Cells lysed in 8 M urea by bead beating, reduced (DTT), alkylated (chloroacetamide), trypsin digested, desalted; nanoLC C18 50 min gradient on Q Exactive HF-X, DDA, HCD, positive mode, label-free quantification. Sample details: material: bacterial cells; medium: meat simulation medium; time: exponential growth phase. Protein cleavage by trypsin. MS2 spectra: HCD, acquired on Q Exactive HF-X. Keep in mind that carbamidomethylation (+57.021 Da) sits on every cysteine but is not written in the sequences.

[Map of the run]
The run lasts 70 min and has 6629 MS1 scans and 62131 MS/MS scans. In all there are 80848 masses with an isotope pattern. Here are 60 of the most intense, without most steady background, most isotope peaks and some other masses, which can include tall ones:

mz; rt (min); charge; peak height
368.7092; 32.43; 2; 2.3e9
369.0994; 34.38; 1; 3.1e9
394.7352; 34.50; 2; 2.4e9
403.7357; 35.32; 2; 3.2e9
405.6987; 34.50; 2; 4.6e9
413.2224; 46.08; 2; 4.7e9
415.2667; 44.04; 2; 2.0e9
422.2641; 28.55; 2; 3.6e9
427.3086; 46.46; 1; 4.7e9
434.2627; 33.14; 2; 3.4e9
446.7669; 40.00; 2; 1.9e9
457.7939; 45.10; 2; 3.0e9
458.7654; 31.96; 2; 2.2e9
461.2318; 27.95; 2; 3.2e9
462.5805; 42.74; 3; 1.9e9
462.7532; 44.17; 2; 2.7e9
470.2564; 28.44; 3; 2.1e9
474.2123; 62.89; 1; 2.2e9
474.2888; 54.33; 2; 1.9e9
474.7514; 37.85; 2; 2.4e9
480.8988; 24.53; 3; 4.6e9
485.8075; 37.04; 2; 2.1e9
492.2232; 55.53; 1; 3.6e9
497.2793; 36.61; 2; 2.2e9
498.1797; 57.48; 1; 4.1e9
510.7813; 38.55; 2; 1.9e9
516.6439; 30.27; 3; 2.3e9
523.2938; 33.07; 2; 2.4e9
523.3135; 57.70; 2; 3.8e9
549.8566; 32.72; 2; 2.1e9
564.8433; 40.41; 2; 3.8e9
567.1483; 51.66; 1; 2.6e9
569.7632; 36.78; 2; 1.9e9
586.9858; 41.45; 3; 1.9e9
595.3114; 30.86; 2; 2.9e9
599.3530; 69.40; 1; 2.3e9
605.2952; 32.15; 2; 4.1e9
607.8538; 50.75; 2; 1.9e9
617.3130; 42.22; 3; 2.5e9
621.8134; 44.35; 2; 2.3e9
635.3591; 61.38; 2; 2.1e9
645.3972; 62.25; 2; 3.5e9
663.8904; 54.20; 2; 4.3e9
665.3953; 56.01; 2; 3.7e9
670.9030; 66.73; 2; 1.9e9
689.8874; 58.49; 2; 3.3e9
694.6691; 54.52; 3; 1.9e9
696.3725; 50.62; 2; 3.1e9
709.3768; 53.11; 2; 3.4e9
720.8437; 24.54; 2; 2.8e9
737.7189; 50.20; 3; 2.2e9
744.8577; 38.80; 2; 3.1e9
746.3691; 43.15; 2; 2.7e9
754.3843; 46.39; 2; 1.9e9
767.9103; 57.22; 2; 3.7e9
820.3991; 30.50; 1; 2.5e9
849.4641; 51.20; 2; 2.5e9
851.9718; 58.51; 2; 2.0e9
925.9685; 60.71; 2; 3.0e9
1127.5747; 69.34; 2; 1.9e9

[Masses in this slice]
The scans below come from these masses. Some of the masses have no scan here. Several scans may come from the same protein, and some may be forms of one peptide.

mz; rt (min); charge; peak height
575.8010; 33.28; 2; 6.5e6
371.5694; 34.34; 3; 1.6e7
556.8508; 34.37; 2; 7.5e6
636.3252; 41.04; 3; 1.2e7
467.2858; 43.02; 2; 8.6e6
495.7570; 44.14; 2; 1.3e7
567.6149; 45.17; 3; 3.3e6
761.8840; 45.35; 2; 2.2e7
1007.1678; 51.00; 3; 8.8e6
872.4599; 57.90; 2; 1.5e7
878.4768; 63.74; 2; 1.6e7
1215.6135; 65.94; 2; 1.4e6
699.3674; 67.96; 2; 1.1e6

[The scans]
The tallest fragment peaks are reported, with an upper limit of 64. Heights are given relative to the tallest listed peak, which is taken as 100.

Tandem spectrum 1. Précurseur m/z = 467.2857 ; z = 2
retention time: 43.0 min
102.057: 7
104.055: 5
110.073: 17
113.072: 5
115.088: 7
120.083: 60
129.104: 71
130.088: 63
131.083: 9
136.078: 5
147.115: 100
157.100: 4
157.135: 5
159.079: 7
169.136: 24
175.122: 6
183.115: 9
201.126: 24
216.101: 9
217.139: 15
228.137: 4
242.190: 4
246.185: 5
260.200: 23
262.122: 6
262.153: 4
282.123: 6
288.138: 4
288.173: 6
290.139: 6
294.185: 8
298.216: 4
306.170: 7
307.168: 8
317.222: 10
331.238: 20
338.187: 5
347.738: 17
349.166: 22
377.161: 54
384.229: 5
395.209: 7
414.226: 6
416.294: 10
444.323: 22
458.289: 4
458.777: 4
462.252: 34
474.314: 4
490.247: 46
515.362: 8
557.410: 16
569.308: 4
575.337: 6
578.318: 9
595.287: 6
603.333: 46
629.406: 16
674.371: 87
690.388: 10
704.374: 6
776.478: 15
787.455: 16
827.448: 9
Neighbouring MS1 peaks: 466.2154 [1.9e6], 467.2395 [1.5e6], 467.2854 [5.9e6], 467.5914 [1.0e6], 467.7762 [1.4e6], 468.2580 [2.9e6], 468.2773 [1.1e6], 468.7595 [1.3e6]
Annotation:
mz,ion
147.115,y1 +K
260.200,y2 +L
331.238,y3 +A
444.323,y4 +I
557.410,y5 +I
347.738,y6 2+ +H
377.161,b4
490.247,b5 +I
603.333,b6 +I
674.371,b7 +A
787.455,b8 +L
129.104,y1-H2O
130.088,y1-NH3
242.190,y2-H2O
349.166,a4
462.252,a5
575.337,a6
458.777,p-NH3 2+
298.216,internal-IIA
110.073,imm H
Peptide matches:
* [Gln->pyro-Glu]-QGAHIIALK (0.99)
From: Pyruvate carboxylase (RAK27_16805, A0AAW9K6R5)

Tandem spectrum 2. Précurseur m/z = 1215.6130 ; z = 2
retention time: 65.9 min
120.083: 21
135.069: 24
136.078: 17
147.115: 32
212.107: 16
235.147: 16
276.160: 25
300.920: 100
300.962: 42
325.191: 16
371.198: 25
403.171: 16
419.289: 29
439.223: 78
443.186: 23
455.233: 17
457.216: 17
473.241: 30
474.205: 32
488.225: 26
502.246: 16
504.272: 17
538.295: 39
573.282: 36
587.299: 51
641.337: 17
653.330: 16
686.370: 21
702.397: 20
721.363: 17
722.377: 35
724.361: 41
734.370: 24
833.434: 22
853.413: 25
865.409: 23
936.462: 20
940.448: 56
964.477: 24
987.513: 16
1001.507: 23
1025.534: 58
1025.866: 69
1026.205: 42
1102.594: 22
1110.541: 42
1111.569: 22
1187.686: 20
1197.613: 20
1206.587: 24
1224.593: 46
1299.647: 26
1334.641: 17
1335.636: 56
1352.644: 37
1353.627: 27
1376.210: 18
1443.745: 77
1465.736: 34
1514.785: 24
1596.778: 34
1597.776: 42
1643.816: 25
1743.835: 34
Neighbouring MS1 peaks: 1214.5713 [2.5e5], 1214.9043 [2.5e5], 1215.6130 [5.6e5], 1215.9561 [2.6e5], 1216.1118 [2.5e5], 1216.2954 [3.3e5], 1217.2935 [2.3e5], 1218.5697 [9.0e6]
Annotation:
mz,ion
147.115,y1 +K
276.160,y2 +E
439.223,y3 +Y
538.295,y4 +V
724.361,y6 +AD
853.413,y7 +E
1110.541,y10 +GLS
1224.593,y11 +N
1352.644,y12 +Q
1465.736,y13 +I
1596.778,y14 +M
1743.835,y15 +F
371.198,b4
573.282,b6 +MA
686.370,b7 +L
833.434,b8 +F
964.477,b9 +M
1334.641,y12-H2O
1335.636,y12-NH3
1206.587,p-NH3 2+
403.171,internal-VGDM
120.083,imm F
136.078,imm Y
1597.776,y14 M+1
Peptide matches:
* VVGDMALFMIQNGLSEADVYEK with an M+1 precursor (0.99)
From: Pyruvate carboxylase (RAK27_16805, A0AAW9K6R5)

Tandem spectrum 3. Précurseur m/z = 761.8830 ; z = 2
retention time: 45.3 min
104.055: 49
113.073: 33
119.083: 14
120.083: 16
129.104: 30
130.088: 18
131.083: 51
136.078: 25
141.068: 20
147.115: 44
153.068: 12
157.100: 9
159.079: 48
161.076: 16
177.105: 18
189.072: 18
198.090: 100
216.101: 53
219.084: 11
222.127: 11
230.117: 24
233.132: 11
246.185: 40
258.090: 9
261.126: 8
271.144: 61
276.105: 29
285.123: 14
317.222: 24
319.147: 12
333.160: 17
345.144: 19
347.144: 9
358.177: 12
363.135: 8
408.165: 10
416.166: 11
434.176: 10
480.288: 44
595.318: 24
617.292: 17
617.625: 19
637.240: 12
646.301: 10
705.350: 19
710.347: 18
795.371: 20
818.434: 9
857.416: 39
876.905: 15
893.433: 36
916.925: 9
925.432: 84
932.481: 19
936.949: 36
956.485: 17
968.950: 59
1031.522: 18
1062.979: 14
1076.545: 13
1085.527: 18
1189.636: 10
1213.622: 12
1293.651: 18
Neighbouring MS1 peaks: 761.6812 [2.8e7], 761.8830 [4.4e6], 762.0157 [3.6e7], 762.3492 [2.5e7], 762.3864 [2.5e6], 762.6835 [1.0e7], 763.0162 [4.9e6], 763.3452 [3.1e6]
Annotation:
mz,ion
147.115,y1 +K
705.350,y6
818.434,y7 +I
932.481,y8 +N
1293.651,y11 +DFV
230.117,b2 +TQ
345.144,b3 +D
129.104,y1-H2O
130.088,y1-NH3
617.292,y5-NH3
120.083,imm F
Peptide matches:
* TQDFVNIAEETQK (0.90)
From: Pyruvate carboxylase (RAK27_16805, A0AAW9K6R5)
Likely also present: ASGMSPYM[Oxidation]NDKEVFDDYAVK, charge 3, m/z 761.68; its peaks: b2 159.079, b3 216.101, y2 246.185, y3 317.222, b4 347.144, b5 434.176, y4 480.288, y5 595.318, y6 710.347, y7 857.416, y8 956.485, y9 1085.527, y10 1213.622

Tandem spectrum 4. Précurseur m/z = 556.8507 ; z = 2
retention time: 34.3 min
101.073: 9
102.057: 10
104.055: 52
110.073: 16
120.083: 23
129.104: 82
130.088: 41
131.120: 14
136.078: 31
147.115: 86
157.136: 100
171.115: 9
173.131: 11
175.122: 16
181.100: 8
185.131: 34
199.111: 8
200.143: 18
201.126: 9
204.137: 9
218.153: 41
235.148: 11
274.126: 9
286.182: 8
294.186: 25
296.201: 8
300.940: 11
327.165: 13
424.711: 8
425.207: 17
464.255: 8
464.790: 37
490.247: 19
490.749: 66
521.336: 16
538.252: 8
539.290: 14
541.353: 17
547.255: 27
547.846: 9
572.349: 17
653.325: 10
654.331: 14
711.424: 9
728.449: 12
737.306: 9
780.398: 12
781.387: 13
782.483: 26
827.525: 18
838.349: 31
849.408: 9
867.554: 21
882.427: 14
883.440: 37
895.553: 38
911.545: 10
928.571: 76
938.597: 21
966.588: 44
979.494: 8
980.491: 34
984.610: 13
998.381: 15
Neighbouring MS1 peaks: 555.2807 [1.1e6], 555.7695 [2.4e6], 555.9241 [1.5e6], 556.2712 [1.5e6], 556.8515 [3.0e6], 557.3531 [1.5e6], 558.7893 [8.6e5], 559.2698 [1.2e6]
Annotation:
mz,ion
147.115,y1 +K
218.153,y2 +A
572.349,y6
728.449,y7 +R
827.525,y8 +V
928.571,y9 +T
464.790,y9 2+
521.336,y10 2+ +I
185.131,b2 +AI
286.182,b3 +T
541.353,b5 +VR
895.553,b9
966.588,b10 +A
129.104,y1-H2O
130.088,y1-NH3
200.143,y2-H2O
201.126,y2-NH3
711.424,y7-NH3
911.545,y9-NH3
157.136,a2
867.554,a9
938.597,a10
547.846,p-H2O 2+
Peptide matches:
* AITVRPGSLAK (0.99)
From: Pyruvate carboxylase (RAK27_16805, A0AAW9K6R5)
Likely also present: MPTQETEFK, charge 2, m/z 555.77; its peaks: y2 294.186, y5 653.325, y6 781.387, y7 882.427, y8 979.494

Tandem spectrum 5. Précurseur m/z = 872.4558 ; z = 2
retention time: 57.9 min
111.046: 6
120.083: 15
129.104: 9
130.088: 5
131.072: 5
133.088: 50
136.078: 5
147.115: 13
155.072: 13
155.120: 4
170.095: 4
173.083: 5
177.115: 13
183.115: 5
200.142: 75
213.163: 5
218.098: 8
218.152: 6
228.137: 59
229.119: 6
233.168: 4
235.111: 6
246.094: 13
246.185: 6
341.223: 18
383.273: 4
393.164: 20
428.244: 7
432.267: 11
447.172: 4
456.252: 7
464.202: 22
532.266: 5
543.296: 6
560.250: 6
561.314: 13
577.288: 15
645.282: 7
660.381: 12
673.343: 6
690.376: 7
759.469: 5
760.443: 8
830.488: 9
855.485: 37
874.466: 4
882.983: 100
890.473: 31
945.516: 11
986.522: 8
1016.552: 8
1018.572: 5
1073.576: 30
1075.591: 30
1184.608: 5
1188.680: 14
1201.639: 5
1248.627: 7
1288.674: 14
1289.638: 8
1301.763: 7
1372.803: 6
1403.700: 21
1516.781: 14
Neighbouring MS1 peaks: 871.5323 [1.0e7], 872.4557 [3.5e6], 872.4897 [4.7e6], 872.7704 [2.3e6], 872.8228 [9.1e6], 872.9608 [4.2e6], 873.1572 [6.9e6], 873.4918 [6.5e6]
Annotation:
mz,ion
147.115,y1 +K
246.185,y2 +V
432.267,y3 +W
561.314,y4 +E
660.381,y5 +V
830.488,y7 +AV
945.516,y8 +D
1016.552,y9 +A
1073.576,y10 +G
1201.639,y11 +Q
1288.674,y12 +S
1403.700,y13 +D
1516.781,y14 +L
228.137,b2 +NI
341.223,b3 +L
456.252,b4 +D
129.104,y1-H2O
130.088,y1-NH3
543.296,y4-H2O
1184.608,y11-NH3
200.142,a2
Peptide matches:
* NILDSQGADAVVEWVK (0.90)
From: Pyruvate carboxylase (RAK27_16805, A0AAW9K6R5)

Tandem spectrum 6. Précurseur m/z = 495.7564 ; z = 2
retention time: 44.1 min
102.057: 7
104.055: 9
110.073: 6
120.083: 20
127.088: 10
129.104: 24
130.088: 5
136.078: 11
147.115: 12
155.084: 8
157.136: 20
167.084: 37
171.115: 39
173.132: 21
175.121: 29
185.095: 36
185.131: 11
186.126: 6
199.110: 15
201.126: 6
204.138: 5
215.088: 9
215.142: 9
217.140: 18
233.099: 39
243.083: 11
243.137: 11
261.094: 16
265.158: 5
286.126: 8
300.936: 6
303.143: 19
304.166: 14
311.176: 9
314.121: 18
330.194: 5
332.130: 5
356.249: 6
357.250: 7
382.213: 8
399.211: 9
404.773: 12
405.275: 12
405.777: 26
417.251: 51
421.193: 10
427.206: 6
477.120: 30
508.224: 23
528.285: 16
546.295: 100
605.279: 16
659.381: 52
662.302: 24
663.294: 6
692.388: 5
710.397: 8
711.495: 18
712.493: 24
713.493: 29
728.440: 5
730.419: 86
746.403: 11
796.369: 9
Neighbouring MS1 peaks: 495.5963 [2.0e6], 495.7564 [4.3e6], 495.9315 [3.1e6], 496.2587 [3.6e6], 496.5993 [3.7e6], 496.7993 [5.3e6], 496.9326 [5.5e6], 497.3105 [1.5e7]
Annotation:
mz,ion
175.121,y1 +R
304.166,y2 +E
417.251,y3 +L
546.295,y4 +E
659.381,y5 +L
330.194,y5 2+
730.419,y6 +A
261.094,b2 +EM
332.130,b3 +A
528.285,y4-H2O
243.083,b2-H2O
314.121,b3-H2O
427.206,b4-H2O
102.057,a1
233.099,a2
157.136,internal-AL-CO
185.131,internal-AL
215.142,internal-LE-CO
243.137,internal-LE
104.055,imm M
Peptide matches:
* EMALELER (0.99)
From: Pyruvate carboxylase (RAK27_16805, A0AAW9K6R5)

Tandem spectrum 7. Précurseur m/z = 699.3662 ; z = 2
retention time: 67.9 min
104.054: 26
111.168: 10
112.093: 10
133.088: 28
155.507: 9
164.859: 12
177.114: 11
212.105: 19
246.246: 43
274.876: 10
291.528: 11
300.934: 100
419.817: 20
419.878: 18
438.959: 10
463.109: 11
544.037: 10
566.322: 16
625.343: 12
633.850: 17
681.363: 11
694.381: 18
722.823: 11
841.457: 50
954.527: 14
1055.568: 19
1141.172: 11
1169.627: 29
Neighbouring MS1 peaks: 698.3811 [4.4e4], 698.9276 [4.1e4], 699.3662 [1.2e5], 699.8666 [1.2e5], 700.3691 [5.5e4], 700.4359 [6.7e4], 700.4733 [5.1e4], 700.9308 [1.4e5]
Annotation:
mz,ion
566.322,y4
694.381,y5 +Q
841.457,y6 +F
954.527,y7 +L
1055.568,y8 +T
1169.627,y9 +N
633.850,y10 2+ +P
625.343,y10-NH3 2+
104.054,imm M
Peptide matches:
* MPNTLFQMLFR (0.99)
From: Pyruvate carboxylase (RAK27_16805, A0AAW9K6R5)

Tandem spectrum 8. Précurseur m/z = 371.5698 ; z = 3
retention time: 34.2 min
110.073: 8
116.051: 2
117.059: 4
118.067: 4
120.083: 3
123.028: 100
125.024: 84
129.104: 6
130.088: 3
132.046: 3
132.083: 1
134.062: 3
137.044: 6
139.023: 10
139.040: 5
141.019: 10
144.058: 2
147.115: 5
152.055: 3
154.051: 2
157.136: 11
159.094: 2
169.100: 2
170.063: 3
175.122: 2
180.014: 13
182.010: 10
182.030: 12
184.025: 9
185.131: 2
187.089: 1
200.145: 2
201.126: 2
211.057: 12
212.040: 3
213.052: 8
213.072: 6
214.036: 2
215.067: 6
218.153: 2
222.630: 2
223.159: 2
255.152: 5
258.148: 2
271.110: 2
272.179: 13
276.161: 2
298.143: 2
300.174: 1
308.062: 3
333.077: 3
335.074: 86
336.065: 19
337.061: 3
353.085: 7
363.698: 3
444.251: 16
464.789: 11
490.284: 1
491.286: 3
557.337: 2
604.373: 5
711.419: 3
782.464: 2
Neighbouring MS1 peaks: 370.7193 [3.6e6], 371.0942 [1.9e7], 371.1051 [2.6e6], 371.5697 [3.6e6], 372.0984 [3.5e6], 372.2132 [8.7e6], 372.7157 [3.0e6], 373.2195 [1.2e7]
The same neutral mass as scan 4, at another charge and at about the same time. The peaks in common include scan 4's b2, y1, y2 and y9 2+.
Annotation:
mz,ion
147.115,y1 +K
218.153,y2 +A
464.789,y9 2+
185.131,b2 +AI
782.464,b8
129.104,y1-H2O
130.088,y1-NH3
201.126,y2-NH3
711.419,y7-NH3
157.136,a2
Peptide matches:
* AITVRPGSLAK (0.90)
From: Pyruvate carboxylase (RAK27_16805, A0AAW9K6R5)

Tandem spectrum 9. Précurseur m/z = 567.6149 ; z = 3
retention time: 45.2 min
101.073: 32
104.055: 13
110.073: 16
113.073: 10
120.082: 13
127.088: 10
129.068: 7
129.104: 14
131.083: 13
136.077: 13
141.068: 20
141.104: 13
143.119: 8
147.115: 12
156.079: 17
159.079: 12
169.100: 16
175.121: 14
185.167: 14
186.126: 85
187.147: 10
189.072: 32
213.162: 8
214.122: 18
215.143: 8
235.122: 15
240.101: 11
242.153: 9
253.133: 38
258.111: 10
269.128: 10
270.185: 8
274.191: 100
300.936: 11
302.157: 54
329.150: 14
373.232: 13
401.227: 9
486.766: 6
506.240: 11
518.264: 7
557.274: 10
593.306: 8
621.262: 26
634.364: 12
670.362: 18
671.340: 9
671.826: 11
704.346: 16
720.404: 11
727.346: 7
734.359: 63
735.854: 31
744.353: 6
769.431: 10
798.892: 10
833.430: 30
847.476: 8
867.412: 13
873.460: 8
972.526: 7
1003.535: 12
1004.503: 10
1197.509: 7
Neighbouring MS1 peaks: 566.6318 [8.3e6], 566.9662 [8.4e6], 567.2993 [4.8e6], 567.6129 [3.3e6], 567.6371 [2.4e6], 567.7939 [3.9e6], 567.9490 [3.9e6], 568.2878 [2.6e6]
Annotation:
mz,ion
175.121,y1 +R
274.191,y2 +V
518.264,y4 +ED
704.346,y5 +W
867.412,y6 +Y
214.122,b2 +NV
671.826,y10-NH3 2+
735.854,y11-NH3 2+
186.126,a2
101.073,imm Q
110.073,imm H
136.077,imm Y
Peptide matches:
* NVQQLNHYWEDVR (0.99)
From: Pyruvate carboxylase (RAK27_16805, A0AAW9K6R5)
Likely also present: MGLVLDM[Oxidation]SPR, charge 2, m/z 567.79; its peaks: b2 189.072, b3 302.157, b4 401.227, y6 734.359, y7 833.430, y9 1003.535

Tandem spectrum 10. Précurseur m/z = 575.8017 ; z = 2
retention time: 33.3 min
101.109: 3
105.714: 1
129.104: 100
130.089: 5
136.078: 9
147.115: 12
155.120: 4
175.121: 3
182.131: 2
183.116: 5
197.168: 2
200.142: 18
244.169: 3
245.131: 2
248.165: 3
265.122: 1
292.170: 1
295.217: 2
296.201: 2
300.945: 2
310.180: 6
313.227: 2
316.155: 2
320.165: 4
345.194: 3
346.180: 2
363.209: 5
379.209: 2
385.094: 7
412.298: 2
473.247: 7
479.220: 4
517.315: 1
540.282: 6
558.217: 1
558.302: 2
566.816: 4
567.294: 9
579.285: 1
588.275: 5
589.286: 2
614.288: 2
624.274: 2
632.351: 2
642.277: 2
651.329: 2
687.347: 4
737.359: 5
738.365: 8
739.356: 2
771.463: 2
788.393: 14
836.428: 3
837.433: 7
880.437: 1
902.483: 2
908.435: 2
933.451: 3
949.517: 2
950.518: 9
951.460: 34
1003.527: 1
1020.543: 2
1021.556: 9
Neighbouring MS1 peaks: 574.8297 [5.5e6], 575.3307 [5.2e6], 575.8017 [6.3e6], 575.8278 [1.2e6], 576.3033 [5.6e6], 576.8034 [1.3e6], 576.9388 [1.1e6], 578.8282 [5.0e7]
Annotation:
mz,ion
147.115,y1 +K
310.180,y2 +Y
473.247,y3 +Y
588.275,y4 +D
687.347,y5 +V
788.393,y6 +T
951.460,y7 +Y
540.282,y8 2+ +K
200.142,b2 +AK
363.209,b3 +Y
129.104,y1-H2O
130.089,y1-NH3
292.170,y2-H2O
933.451,y7-H2O
182.131,b2-H2O
183.116,b2-NH3
345.194,b3-H2O
346.180,b3-NH3
316.155,internal-TVD
479.220,internal-YTVD
101.109,imm K
136.078,imm Y
Peptide matches:
* AKYTVDYYK (0.99)
From: Pyruvate carboxylase (RAK27_16805, A0AAW9K6R5)

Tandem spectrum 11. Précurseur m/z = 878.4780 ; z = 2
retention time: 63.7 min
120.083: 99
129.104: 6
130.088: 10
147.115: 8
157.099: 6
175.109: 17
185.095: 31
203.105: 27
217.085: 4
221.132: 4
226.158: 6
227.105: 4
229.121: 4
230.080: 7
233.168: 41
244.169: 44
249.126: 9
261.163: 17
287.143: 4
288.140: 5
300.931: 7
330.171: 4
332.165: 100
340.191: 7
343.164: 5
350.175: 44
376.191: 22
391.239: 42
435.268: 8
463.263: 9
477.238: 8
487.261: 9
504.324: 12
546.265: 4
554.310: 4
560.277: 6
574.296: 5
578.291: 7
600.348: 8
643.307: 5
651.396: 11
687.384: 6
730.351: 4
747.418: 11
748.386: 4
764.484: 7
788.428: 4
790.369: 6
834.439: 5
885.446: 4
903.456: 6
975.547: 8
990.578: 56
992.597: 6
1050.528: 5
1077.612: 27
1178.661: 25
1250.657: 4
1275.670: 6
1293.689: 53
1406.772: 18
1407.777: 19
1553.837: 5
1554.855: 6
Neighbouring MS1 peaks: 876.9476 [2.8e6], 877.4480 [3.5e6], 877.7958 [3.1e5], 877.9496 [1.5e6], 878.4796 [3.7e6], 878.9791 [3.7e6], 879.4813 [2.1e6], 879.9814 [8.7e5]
Annotation:
mz,ion
147.115,y1 +K
244.169,y2 +P
391.239,y3 +F
504.324,y4 +I
651.396,y5 +F
764.484,y6 +L
990.578,y8 +PE
1077.612,y9 +S
1178.661,y10 +T
1293.689,y11 +D
1406.772,y12 +I
1553.837,y13 +F
203.105,b2 +TT
350.175,b3 +F
463.263,b4 +I
578.291,b5 +D
129.104,y1-H2O
130.088,y1-NH3
226.158,y2-H2O
1275.670,y11-H2O
185.095,b2-H2O
332.165,b3-H2O
560.277,b5-H2O
175.109,a2
435.268,a4
217.085,internal-DT
221.132,internal-TF-CO
227.105,internal-PE
229.121,internal-ID
233.168,internal-FI-CO
249.126,internal-TF
261.163,internal-FI
330.171,internal-IDT
340.191,internal-PEL
376.191,internal-FID
477.238,internal-TFID
487.261,internal-PELF
600.348,internal-PELFI
747.418,internal-PELFIF
120.083,imm F
1407.777,y12 M+1
Peptide matches:
* TTFIDTSPELFIFPK (0.99)
From: Pyruvate carboxylase (RAK27_16805, A0AAW9K6R5)

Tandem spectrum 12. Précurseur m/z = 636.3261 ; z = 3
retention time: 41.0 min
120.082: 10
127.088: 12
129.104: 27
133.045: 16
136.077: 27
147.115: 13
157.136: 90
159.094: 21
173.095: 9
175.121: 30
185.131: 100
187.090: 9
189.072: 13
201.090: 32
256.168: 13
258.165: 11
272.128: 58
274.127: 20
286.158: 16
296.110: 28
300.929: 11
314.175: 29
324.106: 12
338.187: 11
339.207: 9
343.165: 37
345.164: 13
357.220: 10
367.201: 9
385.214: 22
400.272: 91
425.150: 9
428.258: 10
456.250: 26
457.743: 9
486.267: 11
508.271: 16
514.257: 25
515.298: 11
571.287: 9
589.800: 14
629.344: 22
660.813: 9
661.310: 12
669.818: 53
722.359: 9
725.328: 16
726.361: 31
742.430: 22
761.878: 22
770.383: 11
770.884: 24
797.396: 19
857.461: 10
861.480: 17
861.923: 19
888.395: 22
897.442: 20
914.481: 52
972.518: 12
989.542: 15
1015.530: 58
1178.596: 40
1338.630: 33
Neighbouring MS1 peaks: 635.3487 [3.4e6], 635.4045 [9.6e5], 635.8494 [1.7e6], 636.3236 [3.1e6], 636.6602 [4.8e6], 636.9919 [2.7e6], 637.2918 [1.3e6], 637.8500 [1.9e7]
Annotation:
mz,ion
175.121,y1 +R
400.272,y3 +PK
515.298,y4 +D
629.344,y5 +N
742.430,y6 +I
857.461,y7 +D
914.481,y8 +G
457.743,y8 2+
1015.530,y9 +T
508.271,y9 2+
1178.596,y10 +Y
589.800,y10 2+
1338.630,y11 +C
669.818,y11 2+
726.361,y12 2+ +I
761.878,y13 2+ +A
797.396,y14 2+ +A
861.923,y15 2+ +E
897.442,y16 2+ +A
185.131,b2 +IA
314.175,b3 +E
385.214,b4 +A
456.250,b5 +A
660.813,y11-H2O 2+
661.310,y11-NH3 2+
367.201,b4-H2O
157.136,a2
357.220,a4
428.258,a5
173.095,internal-AE-CO
201.090,internal-AE
256.168,internal-AAI
272.128,internal-AEA
274.127,internal-IC
296.110,internal-CY-CO
324.106,internal-CY
343.165,internal-DIN
345.164,internal-AIC
133.045,imm C(cam)
136.077,imm Y
Peptide matches:
* IAEAAICYTGDINDPKR (0.99)
From: Pyruvate carboxylase (RAK27_16805, A0AAW9K6R5)

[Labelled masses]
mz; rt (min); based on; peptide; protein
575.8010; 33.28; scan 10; AKYTVDYYK; Pyruvate carboxylase (A0AAW9K6R5)
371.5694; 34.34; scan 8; AITVRPGSLAK; Pyruvate carboxylase (A0AAW9K6R5)
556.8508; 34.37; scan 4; AITVRPGSLAK; Pyruvate carboxylase (A0AAW9K6R5)
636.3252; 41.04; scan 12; IAEAAICYTGDINDPKR; Pyruvate carboxylase (A0AAW9K6R5)
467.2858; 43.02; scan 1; [Gln->pyro-Glu]-QGAHIIALK; Pyruvate carboxylase (A0AAW9K6R5)
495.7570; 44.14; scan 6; EMALELER; Pyruvate carboxylase (A0AAW9K6R5)
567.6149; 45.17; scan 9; NVQQLNHYWEDVR; Pyruvate carboxylase (A0AAW9K6R5)
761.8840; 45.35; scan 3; TQDFVNIAEETQK; Pyruvate carboxylase (A0AAW9K6R5)
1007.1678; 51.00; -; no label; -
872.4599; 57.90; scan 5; NILDSQGADAVVEWVK; Pyruvate carboxylase (A0AAW9K6R5)
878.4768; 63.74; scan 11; TTFIDTSPELFIFPK; Pyruvate carboxylase (A0AAW9K6R5)
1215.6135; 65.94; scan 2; VVGDMALFMIQNGLSEADVYEK with an M+1 precursor; Pyruvate carboxylase (A0AAW9K6R5)
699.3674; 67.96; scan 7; MPNTLFQMLFR; Pyruvate carboxylase (A0AAW9K6R5)

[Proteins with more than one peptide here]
- Scans 1, 2, 3, 4, 5, 6, 7, 8, 9, 10, 11 and 12: 11 peptides of Pyruvate carboxylase (RAK27_16805, A0AAW9K6R5). These scans cover residues 443-457, 509-524, 550-562, 600-610, 665-707, 795-807, 876-897 and 936-946 of its 1143 residues.